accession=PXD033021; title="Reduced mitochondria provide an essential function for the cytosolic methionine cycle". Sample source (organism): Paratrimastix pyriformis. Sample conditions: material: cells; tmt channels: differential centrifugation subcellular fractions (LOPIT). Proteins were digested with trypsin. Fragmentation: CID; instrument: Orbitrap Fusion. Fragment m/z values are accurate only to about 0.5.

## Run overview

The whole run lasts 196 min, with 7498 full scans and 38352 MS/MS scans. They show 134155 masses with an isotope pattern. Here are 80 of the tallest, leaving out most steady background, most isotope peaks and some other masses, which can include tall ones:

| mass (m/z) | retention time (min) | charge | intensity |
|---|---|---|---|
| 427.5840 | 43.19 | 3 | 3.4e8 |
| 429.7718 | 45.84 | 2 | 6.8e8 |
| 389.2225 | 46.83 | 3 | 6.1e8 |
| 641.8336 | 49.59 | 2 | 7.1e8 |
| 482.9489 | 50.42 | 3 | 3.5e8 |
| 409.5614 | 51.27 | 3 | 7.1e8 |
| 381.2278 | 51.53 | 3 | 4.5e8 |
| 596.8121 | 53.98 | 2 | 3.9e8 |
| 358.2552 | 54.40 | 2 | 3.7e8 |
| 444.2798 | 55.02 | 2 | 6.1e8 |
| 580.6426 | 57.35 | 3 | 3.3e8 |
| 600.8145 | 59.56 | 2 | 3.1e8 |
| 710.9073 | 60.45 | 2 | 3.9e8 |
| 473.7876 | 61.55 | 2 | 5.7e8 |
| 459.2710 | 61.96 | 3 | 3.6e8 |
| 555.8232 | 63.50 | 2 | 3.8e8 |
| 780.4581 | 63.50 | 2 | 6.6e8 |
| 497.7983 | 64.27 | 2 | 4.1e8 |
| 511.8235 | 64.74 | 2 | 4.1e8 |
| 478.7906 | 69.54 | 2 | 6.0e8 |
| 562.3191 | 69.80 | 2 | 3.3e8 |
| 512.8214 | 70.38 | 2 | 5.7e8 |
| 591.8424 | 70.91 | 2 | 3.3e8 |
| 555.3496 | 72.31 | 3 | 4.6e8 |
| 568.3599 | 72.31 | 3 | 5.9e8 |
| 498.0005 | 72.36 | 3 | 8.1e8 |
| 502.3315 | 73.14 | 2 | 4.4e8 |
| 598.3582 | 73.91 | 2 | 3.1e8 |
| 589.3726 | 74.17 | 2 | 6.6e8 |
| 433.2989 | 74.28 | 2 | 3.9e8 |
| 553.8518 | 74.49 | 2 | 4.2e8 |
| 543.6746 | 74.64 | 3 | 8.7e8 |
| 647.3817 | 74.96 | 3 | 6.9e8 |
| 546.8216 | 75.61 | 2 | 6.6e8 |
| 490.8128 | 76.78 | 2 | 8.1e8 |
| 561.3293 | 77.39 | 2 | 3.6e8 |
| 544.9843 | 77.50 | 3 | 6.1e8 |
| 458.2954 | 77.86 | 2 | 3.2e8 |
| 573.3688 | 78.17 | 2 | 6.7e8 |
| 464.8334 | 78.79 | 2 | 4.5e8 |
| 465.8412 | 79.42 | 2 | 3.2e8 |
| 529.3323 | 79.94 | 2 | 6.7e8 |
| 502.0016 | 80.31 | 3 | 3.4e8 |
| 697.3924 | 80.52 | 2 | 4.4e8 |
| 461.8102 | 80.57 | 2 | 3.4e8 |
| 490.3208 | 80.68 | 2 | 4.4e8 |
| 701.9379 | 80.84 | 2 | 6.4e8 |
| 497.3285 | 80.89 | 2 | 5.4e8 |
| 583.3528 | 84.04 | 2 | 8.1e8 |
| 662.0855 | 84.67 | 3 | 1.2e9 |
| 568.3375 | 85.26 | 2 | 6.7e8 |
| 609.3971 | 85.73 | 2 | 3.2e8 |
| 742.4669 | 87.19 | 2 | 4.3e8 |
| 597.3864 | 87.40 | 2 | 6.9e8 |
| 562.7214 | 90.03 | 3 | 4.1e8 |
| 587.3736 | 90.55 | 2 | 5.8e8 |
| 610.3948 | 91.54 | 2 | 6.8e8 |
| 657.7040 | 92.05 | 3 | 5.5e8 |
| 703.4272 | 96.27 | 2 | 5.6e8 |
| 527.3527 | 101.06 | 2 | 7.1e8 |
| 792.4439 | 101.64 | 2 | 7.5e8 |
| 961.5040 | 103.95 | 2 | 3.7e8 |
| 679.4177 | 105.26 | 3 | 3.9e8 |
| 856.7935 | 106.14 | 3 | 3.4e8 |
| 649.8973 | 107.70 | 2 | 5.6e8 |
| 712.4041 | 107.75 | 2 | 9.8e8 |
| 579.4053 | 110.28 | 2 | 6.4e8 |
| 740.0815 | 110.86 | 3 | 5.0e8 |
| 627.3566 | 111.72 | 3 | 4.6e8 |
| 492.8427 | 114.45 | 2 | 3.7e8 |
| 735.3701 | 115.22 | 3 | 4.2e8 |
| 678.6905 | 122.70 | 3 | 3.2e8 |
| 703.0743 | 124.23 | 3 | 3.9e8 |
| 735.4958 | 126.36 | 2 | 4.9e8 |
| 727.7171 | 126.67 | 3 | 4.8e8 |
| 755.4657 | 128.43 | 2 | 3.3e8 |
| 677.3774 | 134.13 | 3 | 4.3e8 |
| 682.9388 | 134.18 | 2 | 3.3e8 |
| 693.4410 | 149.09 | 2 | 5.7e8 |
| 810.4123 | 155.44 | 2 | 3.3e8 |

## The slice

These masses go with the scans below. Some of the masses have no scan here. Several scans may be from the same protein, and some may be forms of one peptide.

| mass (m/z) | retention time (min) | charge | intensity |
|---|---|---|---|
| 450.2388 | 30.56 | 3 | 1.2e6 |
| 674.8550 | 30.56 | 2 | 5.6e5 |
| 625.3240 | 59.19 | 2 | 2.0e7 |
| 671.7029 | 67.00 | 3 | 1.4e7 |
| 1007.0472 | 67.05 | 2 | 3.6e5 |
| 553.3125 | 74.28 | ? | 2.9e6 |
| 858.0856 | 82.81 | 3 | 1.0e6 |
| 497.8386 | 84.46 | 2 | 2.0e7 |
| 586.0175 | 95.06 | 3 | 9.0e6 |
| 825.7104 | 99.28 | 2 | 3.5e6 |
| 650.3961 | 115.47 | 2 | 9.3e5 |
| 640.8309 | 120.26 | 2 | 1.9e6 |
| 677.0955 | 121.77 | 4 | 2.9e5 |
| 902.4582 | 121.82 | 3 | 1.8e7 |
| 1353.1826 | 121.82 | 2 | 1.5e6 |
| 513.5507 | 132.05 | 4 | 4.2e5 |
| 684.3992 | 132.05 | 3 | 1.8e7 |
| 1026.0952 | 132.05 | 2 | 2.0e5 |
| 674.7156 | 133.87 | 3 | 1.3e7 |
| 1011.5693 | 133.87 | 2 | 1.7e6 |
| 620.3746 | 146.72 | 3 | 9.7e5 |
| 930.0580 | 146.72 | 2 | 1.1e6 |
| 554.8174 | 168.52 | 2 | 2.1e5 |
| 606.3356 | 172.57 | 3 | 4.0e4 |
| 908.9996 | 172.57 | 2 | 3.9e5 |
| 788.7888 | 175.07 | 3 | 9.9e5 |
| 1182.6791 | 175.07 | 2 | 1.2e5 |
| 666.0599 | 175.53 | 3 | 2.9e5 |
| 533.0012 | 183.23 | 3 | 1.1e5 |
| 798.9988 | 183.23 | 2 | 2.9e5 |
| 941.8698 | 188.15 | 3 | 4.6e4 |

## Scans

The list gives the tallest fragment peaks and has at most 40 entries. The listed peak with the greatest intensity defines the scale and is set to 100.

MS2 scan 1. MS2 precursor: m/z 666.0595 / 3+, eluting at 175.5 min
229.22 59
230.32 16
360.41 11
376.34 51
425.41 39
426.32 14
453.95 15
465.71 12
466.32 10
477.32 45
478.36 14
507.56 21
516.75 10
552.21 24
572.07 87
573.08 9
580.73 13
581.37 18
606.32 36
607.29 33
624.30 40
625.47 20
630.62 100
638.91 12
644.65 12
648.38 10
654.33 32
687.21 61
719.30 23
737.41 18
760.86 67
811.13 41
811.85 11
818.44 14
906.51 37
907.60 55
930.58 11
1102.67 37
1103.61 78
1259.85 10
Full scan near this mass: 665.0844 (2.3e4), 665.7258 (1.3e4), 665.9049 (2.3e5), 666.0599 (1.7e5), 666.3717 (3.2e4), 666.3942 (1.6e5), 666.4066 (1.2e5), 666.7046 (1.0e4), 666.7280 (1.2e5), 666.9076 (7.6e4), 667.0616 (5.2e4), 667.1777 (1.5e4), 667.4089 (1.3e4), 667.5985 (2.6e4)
Peptide call: (+229.16)-FMVPLLTEVLM(+15.99)TK(+229.16)
Probability correct: 0.99
From: Importin subunit beta-1 (PAPYR_1451, A0ABQ8USY4)
Fragment assignments:
* 376.34 = y1
* 465.71 = b6^2
* 477.32 = y2
* 478.36 = y2 M+1
* 516.75 = b7^2
* 572.07 = b8-H2O^2
* 580.73 = b8^2
* 606.32 = y3-H2O
* 624.30 = y3
* 625.47 = y3 M+1
* 630.62 = b9^2
* 687.21 = b10^2
* 737.41 = y4
* 760.86 = b11^2
* 811.13 = b12^2
* 818.44 = y5-H2O
* 930.58 = b6
* 1259.85 = b9

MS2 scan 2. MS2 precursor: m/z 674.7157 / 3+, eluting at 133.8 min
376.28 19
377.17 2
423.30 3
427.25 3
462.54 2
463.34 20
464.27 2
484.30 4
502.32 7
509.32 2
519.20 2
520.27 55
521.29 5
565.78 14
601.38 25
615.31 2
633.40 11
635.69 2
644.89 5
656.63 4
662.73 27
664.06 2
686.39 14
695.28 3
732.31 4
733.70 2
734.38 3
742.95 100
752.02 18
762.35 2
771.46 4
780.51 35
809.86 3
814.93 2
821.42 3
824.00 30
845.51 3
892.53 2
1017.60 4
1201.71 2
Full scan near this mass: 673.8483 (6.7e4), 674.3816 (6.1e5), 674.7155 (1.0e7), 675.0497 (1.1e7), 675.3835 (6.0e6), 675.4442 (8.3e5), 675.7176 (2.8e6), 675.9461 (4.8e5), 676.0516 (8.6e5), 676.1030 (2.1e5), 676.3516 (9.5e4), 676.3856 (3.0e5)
Peptide call: (+229.16)-SC(+57.02)VGVIGDLASTLGSK(+229.16)
Probability correct: 0.99
From: Importin subunit beta-1 (PAPYR_1451, A0ABQ8USY4)
Fragment assignments:
* 376.28 = y1
* 377.17 = y1 M+1
* 423.30 = b6^2
* 463.34 = y2
* 464.27 = y2 M+1
* 502.32 = y3-H2O
* 509.32 = b8^2
* 520.27 = y3
* 521.29 = y3 M+1
* 565.78 = b9^2
* 601.38 = b10^2
* 633.40 = y4
* 644.89 = b11^2
* 686.39 = b12-H2O^2 or y12-H2O^2
* 732.31 = b5
* 734.38 = y5
* 742.95 = b13-H2O^2
* 752.02 = b13^2
* 771.46 = b14-H2O^2
* 780.51 = b14^2
* 821.42 = y6
* 824.00 = b15^2
* 845.51 = b6
* 892.53 = y7
* 1017.60 = b8
* 1201.71 = b10

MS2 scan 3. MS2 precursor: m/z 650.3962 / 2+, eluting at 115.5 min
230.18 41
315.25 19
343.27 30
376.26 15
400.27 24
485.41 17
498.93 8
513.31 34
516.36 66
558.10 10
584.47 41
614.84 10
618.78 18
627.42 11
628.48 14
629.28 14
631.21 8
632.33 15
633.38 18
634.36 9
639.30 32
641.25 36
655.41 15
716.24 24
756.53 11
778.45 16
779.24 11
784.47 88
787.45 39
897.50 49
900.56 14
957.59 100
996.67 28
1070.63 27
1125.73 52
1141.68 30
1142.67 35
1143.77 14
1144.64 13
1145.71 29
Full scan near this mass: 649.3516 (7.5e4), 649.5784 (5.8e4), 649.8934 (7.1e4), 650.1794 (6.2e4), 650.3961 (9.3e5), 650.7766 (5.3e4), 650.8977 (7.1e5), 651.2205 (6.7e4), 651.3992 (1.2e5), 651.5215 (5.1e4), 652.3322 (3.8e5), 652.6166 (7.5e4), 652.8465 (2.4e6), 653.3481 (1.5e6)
Peptide call: (+229.16)-LGLAAELVER
Probability correct: 0.99
From: Phosphoenolpyruvate synthase (PAPYR_4885, A0ABQ8UKY7)
Fragment assignments:
* 315.25 = a1
* 343.27 = b1
* 400.27 = b2
* 485.41 = a3
* 513.31 = b3
* 516.36 = y4
* 584.47 = b4
* 627.42 = a5 or y5-H2O
* 641.25 = precursor-H2O^2
* 655.41 = b5
* 756.53 = a6
* 784.47 = b6
* 787.45 = y7
* 897.50 = b7
* 900.56 = y8
* 957.59 = y9
* 996.67 = b8
* 1125.73 = b9

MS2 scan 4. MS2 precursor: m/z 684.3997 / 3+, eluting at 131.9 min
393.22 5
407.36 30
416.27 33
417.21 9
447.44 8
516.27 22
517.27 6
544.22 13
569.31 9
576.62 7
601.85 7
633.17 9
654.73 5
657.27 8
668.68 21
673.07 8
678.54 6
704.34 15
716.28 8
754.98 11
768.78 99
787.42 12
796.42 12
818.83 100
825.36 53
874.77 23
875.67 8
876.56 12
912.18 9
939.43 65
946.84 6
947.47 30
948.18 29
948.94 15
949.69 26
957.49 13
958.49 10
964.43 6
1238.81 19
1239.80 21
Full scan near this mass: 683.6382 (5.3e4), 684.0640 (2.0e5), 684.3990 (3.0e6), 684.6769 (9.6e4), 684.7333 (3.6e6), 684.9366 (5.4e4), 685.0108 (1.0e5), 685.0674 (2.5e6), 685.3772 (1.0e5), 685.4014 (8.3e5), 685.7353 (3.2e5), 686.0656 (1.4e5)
Against scan 3, this peptide measures about 751.40 Da heavier. The peaks in common include scan 3's y4, y7 and y9.
Peptide call: (+229.16)-ADGALRPALGLAAELVER
Probability correct: 0.99
From: Phosphoenolpyruvate synthase (PAPYR_4885, A0ABQ8UKY7)
Fragment assignments:
* 407.36 = b6^2
* 416.27 = b2
* 417.21 = b2 M+1
* 516.27 = y4
* 517.27 = y4 M+1
* 544.22 = b4
* 576.62 = b10^2
* 633.17 = b11^2
* 657.27 = b5
* 668.68 = b12^2
* 678.54 = precursor-H2O^3
* 704.34 = b13^2
* 716.28 = y6
* 768.78 = b14^2
* 787.42 = y7
* 796.42 = b6-NH3
* 818.83 = y16^2
* 825.36 = b15^2
* 874.77 = b16^2
* 939.43 = b17^2
* 957.49 = y9
* 964.43 = b8-NH3
* 1238.81 = y12

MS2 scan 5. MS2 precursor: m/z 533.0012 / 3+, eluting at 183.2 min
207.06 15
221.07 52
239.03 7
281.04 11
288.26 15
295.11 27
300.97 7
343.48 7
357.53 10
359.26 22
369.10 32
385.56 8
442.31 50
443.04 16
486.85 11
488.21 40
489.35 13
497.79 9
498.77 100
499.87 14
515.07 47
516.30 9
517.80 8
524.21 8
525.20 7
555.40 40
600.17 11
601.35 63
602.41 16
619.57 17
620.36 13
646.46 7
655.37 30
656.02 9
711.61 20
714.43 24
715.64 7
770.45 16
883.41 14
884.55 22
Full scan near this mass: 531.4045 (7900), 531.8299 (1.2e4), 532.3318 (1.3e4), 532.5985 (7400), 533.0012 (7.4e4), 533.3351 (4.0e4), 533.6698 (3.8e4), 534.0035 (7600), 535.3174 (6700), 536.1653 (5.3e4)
Peptide call: (+229.16)-EQLIGLLLEALR
Probability correct: 0.99
From: Importin subunit beta-1 (PAPYR_1451, A0ABQ8USY4)
Fragment assignments:
* 288.26 = y2
* 357.53 = y6^2 or b4^2
* 359.26 = y3
* 442.31 = b6^2
* 443.04 = y8^2
* 488.21 = y4
* 489.35 = y4 M+1
* 498.77 = b7^2
* 555.40 = b8^2
* 601.35 = y5
* 602.41 = y5 M+1
* 646.46 = b10-H2O^2
* 655.37 = b10^2
* 714.43 = y6
* 770.45 = b5
* 883.41 = b6
* 884.55 = y8

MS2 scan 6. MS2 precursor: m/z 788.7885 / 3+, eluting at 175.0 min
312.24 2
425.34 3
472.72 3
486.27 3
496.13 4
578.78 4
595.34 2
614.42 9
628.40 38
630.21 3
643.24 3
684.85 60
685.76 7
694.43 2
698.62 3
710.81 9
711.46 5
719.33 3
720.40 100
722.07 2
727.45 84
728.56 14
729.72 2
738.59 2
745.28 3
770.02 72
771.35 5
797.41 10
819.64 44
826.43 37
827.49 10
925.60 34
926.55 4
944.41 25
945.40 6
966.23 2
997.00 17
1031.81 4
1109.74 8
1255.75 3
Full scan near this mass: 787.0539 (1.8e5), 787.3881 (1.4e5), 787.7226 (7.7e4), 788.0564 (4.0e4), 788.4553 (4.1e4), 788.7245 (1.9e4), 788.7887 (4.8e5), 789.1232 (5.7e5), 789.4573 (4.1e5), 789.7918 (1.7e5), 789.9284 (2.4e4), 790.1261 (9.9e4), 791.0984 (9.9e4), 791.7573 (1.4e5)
Peptide call: (+229.16)-NAAPDVFPDVLAVVPTLIQR
Probability correct: 0.99
From: Importin subunit beta-1 (PAPYR_1451, A0ABQ8USY4)
Fragment assignments:
* 486.27 = b3
* 628.40 = b10^2
* 630.21 = y5
* 684.85 = b11^2
* 698.62 = b5
* 710.81 = y13^2
* 720.40 = b12^2
* 727.45 = y6
* 728.56 = y6 M+1
* 770.02 = b13^2
* 797.41 = b6
* 819.64 = b14^2
* 826.43 = y7
* 827.49 = y7 M+1
* 925.60 = y8
* 944.41 = b7
* 945.40 = b7 M+1
* 966.23 = b17-H2O^2
* 1031.81 = b18^2
* 1109.74 = y10
* 1255.75 = b10

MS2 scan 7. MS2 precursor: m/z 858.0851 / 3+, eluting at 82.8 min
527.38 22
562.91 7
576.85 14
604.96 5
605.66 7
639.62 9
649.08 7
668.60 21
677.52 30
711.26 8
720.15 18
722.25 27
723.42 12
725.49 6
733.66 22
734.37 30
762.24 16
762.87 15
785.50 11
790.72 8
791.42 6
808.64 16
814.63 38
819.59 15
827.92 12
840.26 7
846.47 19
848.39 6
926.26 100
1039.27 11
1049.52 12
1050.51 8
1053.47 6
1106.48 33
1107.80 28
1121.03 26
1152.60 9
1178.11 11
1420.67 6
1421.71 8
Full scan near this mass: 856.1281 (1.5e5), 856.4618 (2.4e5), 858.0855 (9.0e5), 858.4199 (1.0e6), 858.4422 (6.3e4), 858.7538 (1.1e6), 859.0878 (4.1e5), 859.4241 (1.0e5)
Peptide call: (+229.16)-HTPMDNAGVGSGIGGGGRPEYNSI
Probability correct: 0.99
From: RRM domain-containing protein (PAPYR_10879, A0ABQ8U8U7)
Fragment assignments:
* 527.38 = b8^2
* 576.85 = b9^2
* 649.08 = b11^2
* 677.52 = b12^2
* 711.26 = y15^2
* 722.25 = y6
* 723.42 = y6 M+1
* 733.66 = b13^2
* 762.24 = b14^2
* 785.50 = b22^3
* 790.72 = b15^2
* 814.63 = b23^3
* 819.59 = b16^2
* 848.39 = b17^2
* 926.26 = b18^2
* 1039.27 = b20^2
* 1049.52 = y10
* 1050.51 = y10 M+1
* 1053.47 = b8
* 1106.48 = y11
* 1121.03 = b21^2
* 1152.60 = b9
* 1420.67 = y15

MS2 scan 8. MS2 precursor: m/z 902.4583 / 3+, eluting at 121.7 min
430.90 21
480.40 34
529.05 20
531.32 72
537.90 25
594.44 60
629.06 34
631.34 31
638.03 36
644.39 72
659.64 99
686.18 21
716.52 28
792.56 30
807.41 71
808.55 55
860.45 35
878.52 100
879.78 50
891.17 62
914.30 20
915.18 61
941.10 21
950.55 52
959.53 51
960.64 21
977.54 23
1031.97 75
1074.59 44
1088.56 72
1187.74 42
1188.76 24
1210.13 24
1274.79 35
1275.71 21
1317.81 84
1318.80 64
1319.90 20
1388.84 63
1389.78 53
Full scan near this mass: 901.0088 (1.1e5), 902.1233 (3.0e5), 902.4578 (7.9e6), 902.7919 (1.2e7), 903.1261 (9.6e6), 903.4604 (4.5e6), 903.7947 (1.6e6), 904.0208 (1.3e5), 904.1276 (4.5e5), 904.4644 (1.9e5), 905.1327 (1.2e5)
Peptide call: (+229.16)-DASQTQVDLSNPDQVAYLNELR
Probability correct: 0.99
From: Importin subunit beta-1 (PAPYR_1451, A0ABQ8USY4)
Fragment assignments:
* 430.90 = b6^2 or y7-H2O^2
* 531.32 = y4
* 537.90 = b8^2
* 631.34 = b4
* 644.39 = y5
* 659.64 = y11^2
* 686.18 = b11-H2O^2
* 716.52 = y12^2
* 807.41 = y6
* 860.45 = b6
* 878.52 = y7
* 914.30 = b15^2 or y16-H2O^2
* 941.10 = b16-H2O^2
* 959.53 = b7
* 960.64 = b7 M+1
* 977.54 = y8
* 1031.97 = b17^2
* 1074.59 = b8
* 1187.74 = b9
* 1188.76 = b9 M+1
* 1274.79 = b10
* 1275.71 = b10 M+1
* 1317.81 = y11
* 1318.80 = y11 M+1
* 1388.84 = b11
* 1389.78 = b11 M+1

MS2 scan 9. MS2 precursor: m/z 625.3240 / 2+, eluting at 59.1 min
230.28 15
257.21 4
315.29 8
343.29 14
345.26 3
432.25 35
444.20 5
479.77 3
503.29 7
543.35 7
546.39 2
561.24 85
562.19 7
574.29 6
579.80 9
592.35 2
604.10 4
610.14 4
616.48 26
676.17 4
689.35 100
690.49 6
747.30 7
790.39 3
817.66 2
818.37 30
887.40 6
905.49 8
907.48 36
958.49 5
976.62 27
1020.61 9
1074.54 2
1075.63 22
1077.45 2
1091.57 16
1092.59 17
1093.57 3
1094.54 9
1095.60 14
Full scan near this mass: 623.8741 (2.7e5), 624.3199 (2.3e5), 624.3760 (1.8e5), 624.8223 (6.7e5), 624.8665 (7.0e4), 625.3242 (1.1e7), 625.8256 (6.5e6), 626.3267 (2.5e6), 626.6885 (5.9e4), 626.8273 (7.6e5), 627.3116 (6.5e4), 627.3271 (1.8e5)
Peptide call: (+229.16)-IC(+57.02)ADESAVR
Probability correct: 0.99
From: Phosphoenolpyruvate synthase (PAPYR_4885, A0ABQ8UKY7)
Fragment assignments:
* 257.21 = y2-NH3
* 315.29 = a1
* 343.29 = b1
* 345.26 = y3
* 432.25 = y4
* 503.29 = b2
* 543.35 = y5-H2O
* 546.39 = a3
* 561.24 = y5
* 562.19 = y5 M+1
* 574.29 = b3
* 616.48 = precursor-H2O^2
* 689.35 = b4
* 690.49 = b4 M+1
* 747.30 = y7
* 790.39 = a5
* 818.37 = b5
* 887.40 = b6-H2O
* 905.49 = b6
* 907.48 = y8
* 958.49 = b7-H2O
* 976.62 = b7
* 1075.63 = b8

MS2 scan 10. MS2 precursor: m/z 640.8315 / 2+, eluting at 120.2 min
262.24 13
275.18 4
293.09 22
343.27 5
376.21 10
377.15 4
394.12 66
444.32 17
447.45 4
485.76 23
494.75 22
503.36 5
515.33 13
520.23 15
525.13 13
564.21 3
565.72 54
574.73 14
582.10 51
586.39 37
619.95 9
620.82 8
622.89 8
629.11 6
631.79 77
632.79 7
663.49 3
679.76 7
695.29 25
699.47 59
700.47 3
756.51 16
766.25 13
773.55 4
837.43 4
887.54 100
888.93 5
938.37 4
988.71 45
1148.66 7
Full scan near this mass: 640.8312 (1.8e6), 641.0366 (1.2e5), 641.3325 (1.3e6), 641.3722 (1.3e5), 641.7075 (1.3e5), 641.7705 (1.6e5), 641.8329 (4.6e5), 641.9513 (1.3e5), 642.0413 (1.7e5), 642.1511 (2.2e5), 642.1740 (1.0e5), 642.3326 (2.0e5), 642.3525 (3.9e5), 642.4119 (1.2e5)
Peptide call: (+229.16)-LTAALGMTC(+57.02)N
Probability correct: 0.99
From: Importin subunit beta-1 (PAPYR_1451, A0ABQ8USY4)
Fragment assignments:
* 275.18 = y2-H2O
* 293.09 = y2
* 343.27 = b1
* 376.21 = y3-H2O
* 394.12 = y3
* 444.32 = b2
* 515.33 = b3
* 525.13 = y4
* 564.21 = y5-H2O
* 582.10 = y5
* 586.39 = b4
* 631.79 = precursor-H2O^2
* 695.29 = y6
* 699.47 = b5
* 700.47 = b5 M+1
* 756.51 = b6
* 766.25 = y7
* 837.43 = y8
* 887.54 = b7
* 938.37 = y9
* 988.71 = b8
* 1148.66 = b9

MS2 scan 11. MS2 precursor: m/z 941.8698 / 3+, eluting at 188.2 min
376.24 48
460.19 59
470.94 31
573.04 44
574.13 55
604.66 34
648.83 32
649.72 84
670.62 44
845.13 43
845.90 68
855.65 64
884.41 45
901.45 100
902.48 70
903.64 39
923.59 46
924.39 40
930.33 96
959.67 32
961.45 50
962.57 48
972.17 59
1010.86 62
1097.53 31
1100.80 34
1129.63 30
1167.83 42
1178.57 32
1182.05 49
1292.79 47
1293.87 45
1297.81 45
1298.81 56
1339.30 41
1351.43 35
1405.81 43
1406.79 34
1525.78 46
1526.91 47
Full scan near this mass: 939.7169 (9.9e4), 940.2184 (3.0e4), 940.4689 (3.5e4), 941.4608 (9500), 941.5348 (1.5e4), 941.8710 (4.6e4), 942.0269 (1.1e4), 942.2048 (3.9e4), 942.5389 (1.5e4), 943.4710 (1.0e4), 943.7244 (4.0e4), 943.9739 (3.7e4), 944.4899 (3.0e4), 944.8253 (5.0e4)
Peptide call: (+229.16)-IGVC(+57.02)EIPVNQWPELINELLK(+229.16) via the M+1 peak
Probability correct: 0.75
From: Importin subunit beta-1 (PAPYR_1451, A0ABQ8USY4), if the peptide is right
Fragment assignments:
* 376.24 = y1
* 670.62 = b10^2
* 901.45 = b6
* 902.48 = b6 M+1
* 961.45 = y14^2
* 1097.53 = b8
* 1167.83 = b18^2
* 1297.81 = y9
* 1525.78 = b11
* 1526.91 = b11 M+1

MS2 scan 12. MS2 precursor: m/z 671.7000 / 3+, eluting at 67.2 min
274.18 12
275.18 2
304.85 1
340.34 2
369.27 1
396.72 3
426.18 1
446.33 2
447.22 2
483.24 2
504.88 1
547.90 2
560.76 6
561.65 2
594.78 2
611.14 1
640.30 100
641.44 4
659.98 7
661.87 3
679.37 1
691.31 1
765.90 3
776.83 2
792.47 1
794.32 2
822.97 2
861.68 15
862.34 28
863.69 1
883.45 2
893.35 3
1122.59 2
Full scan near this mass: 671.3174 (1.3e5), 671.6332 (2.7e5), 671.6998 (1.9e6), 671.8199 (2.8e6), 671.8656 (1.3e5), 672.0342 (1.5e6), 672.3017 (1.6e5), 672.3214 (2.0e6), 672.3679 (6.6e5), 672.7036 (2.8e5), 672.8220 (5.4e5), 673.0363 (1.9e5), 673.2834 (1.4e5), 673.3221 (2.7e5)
Peptide call: (+229.16)-HVAAALVNDPANGAGGPPR
Probability correct: 0.99
From: Phosphoenolpyruvate synthase (PAPYR_4885, A0ABQ8UKY7)
Fragment assignments:
* 396.72 = b6^2
* 560.76 = b9^2
* 794.32 = b15^2
* 822.97 = b16^2
* 862.34 = b17-H2O^2
* 893.35 = y10

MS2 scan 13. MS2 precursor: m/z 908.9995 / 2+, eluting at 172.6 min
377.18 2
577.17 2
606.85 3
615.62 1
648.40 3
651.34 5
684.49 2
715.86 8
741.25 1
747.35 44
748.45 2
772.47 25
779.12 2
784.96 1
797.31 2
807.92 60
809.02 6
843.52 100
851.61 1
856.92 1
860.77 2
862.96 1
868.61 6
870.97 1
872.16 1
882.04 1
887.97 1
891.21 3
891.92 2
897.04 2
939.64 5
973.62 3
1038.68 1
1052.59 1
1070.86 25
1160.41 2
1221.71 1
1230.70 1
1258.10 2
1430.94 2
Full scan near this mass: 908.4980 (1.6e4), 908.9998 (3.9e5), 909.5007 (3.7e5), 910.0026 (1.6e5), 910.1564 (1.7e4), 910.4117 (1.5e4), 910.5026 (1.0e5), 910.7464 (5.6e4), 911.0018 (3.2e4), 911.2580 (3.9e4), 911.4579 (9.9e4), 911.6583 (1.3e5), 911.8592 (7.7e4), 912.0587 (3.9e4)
Peptide call: (+229.16)-FAEAVPEGSLAELAAL
Probability correct: 0.90
From: Phosphoenolpyruvate synthase (PAPYR_4885, A0ABQ8UKY7)
Fragment assignments:
* 648.40 = b4
* 747.35 = b5
* 748.45 = b5 M+1
* 1070.86 = y11

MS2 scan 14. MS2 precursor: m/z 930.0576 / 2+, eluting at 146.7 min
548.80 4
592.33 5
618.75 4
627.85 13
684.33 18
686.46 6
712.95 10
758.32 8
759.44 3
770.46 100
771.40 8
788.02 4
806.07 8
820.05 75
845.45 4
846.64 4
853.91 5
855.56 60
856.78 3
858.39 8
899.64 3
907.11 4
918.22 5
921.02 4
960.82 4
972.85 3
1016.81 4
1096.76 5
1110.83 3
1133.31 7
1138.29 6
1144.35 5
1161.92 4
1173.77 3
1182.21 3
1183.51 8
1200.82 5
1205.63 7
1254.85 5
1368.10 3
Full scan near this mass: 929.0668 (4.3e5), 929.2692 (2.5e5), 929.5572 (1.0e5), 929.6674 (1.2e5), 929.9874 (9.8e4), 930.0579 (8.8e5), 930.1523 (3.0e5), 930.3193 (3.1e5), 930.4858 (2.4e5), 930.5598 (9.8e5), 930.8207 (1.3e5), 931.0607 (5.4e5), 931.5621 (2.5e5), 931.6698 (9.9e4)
Peptide call: (+229.16)-VK(+229.16)PSILSALGDVAM
Probability correct: 0.99
From: Importin subunit beta-1 (PAPYR_1451, A0ABQ8USY4)
Fragment assignments:
* 627.85 = b8^2
* 684.33 = b9^2
* 686.46 = b2
* 712.95 = b10^2
* 770.46 = b11^2
* 820.05 = b12^2
* 855.56 = b13^2
* 858.39 = y9-H2O
* 921.02 = precursor-H2O^2
* 1096.76 = b6
* 1173.77 = y12
* 1254.85 = b8

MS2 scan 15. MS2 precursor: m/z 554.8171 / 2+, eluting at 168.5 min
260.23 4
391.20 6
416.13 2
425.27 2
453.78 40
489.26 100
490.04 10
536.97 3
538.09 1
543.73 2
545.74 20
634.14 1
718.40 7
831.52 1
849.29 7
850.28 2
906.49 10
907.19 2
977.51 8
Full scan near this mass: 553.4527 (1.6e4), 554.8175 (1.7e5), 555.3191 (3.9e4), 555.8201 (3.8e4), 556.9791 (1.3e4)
Peptide call: (+229.16)-LFEVMGAL
Probability correct: 0.99
From: Importin subunit beta-1 (PAPYR_1451, A0ABQ8USY4)
Fragment assignments:
* 260.23 = y3
* 391.20 = y4
* 545.74 = precursor-H2O^2
* 718.40 = b4
* 831.52 = b5-H2O
* 849.29 = b5
* 850.28 = b5 M+1
* 906.49 = b6
* 977.51 = b7

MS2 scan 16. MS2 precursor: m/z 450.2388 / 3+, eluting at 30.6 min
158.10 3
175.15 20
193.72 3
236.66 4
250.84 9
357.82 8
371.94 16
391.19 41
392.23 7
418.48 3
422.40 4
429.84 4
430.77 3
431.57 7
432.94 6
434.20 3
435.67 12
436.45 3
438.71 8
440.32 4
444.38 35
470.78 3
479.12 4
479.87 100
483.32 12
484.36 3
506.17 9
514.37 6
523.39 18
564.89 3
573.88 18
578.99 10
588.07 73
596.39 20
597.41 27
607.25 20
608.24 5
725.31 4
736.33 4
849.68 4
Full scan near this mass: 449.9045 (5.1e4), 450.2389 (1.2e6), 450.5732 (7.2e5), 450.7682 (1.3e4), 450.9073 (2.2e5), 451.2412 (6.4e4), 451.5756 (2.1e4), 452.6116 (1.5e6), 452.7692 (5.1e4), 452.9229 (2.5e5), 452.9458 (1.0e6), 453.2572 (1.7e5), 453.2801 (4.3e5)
Peptide call: (+229.16)-RNLETDSER
Probability correct: 0.99
From: Importin subunit beta-1 (PAPYR_1451, A0ABQ8USY4)
Fragment assignments:
* 158.10 = y1-NH3
* 175.15 = y1
* 193.72 = b1^2
* 250.84 = b2^2
* 371.94 = b4^2
* 391.19 = y3
* 392.23 = y3 M+1
* 422.40 = b5^2
* 444.38 = precursor-H2O^3
* 470.78 = b6-H2O^2
* 479.87 = b6^2
* 483.32 = b2-NH3
* 484.36 = b2-NH3 M+1
* 506.17 = y4
* 514.37 = b7-H2O^2
* 523.39 = b7^2
* 578.99 = b8-H2O^2
* 588.07 = b8^2
* 596.39 = b3-NH3
* 607.25 = y5
* 608.24 = y5 M+1
* 736.33 = y6

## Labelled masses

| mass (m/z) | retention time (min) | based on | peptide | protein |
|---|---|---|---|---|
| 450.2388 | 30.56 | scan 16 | (+229.16)-RNLETDSER | Importin subunit beta-1 (A0ABQ8USY4) |
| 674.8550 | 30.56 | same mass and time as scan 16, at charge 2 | (+229.16)-RNLETDSER | Importin subunit beta-1 (A0ABQ8USY4) |
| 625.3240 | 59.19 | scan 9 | (+229.16)-IC(+57.02)ADESAVR | Phosphoenolpyruvate synthase (A0ABQ8UKY7) |
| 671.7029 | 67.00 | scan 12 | (+229.16)-HVAAALVNDPANGAGGPPR | Phosphoenolpyruvate synthase (A0ABQ8UKY7) |
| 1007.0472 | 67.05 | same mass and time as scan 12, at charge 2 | (+229.16)-HVAAALVNDPANGAGGPPR | Phosphoenolpyruvate synthase (A0ABQ8UKY7) |
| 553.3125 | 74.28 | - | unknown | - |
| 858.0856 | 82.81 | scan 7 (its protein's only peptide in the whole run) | (+229.16)-HTPMDNAGVGSGIGGGGRPEYNSI | RRM domain-containing protein (A0ABQ8U8U7) (rests on one peptide) |
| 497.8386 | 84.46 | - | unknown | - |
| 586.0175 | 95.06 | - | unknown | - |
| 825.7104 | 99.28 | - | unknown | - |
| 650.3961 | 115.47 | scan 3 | (+229.16)-LGLAAELVER | Phosphoenolpyruvate synthase (A0ABQ8UKY7) |
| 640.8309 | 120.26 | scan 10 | (+229.16)-LTAALGMTC(+57.02)N | Importin subunit beta-1 (A0ABQ8USY4) |
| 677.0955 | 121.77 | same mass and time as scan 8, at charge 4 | (+229.16)-DASQTQVDLSNPDQVAYLNELR | Importin subunit beta-1 (A0ABQ8USY4) |
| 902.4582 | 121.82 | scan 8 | (+229.16)-DASQTQVDLSNPDQVAYLNELR | Importin subunit beta-1 (A0ABQ8USY4) |
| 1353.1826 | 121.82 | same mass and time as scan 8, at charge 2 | (+229.16)-DASQTQVDLSNPDQVAYLNELR | Importin subunit beta-1 (A0ABQ8USY4) |
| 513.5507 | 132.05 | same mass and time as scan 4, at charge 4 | (+229.16)-ADGALRPALGLAAELVER | Phosphoenolpyruvate synthase (A0ABQ8UKY7) |
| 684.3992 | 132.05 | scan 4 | (+229.16)-ADGALRPALGLAAELVER | Phosphoenolpyruvate synthase (A0ABQ8UKY7) |
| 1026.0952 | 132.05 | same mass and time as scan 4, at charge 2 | (+229.16)-ADGALRPALGLAAELVER | Phosphoenolpyruvate synthase (A0ABQ8UKY7) |
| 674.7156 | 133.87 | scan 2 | (+229.16)-SC(+57.02)VGVIGDLASTLGSK(+229.16) | Importin subunit beta-1 (A0ABQ8USY4) |
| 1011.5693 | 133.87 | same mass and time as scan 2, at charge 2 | (+229.16)-SC(+57.02)VGVIGDLASTLGSK(+229.16) | Importin subunit beta-1 (A0ABQ8USY4) |
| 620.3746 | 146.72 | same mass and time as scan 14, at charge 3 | (+229.16)-VK(+229.16)PSILSALGDVAM | Importin subunit beta-1 (A0ABQ8USY4) |
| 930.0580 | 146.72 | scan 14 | (+229.16)-VK(+229.16)PSILSALGDVAM | Importin subunit beta-1 (A0ABQ8USY4) |
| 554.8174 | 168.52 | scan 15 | (+229.16)-LFEVMGAL | Importin subunit beta-1 (A0ABQ8USY4) |
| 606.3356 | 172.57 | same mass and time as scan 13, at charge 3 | (+229.16)-FAEAVPEGSLAELAAL | Phosphoenolpyruvate synthase (A0ABQ8UKY7) |
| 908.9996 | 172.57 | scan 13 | (+229.16)-FAEAVPEGSLAELAAL | Phosphoenolpyruvate synthase (A0ABQ8UKY7) |
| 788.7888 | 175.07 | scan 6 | (+229.16)-NAAPDVFPDVLAVVPTLIQR | Importin subunit beta-1 (A0ABQ8USY4) |
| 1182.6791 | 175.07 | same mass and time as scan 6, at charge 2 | (+229.16)-NAAPDVFPDVLAVVPTLIQR | Importin subunit beta-1 (A0ABQ8USY4) |
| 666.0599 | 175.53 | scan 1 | (+229.16)-FMVPLLTEVLM(+15.99)TK(+229.16) | Importin subunit beta-1 (A0ABQ8USY4) |
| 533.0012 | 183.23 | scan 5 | (+229.16)-EQLIGLLLEALR | Importin subunit beta-1 (A0ABQ8USY4) |
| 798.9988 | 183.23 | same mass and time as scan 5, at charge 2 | (+229.16)-EQLIGLLLEALR | Importin subunit beta-1 (A0ABQ8USY4) |
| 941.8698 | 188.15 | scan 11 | (+229.16)-IGVC(+57.02)EIPVNQWPELINELLK(+229.16) via the M+1 peak (uncertain) | Importin subunit beta-1 (A0ABQ8USY4), if the peptide is right |

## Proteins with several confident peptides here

- Scans 1, 2, 5, 6, 8, 10, 14, 15 and 16: 9 peptides of Importin subunit beta-1 (PAPYR_1451, A0ABQ8USY4). These scans cover residues 205-213, 322-334, 449-456, 533-562, 680-691, 699-712, 731-752 and 802-817 of its 856 residues. Scan 11 may belong here too.
- Scans 3, 4, 9, 12 and 13: 5 peptides of Phosphoenolpyruvate synthase (PAPYR_4885, A0ABQ8UKY7). These scans cover residues 1469-1484, 1520-1537, 1688-1706 and 1840-1848 of its 1858 residues.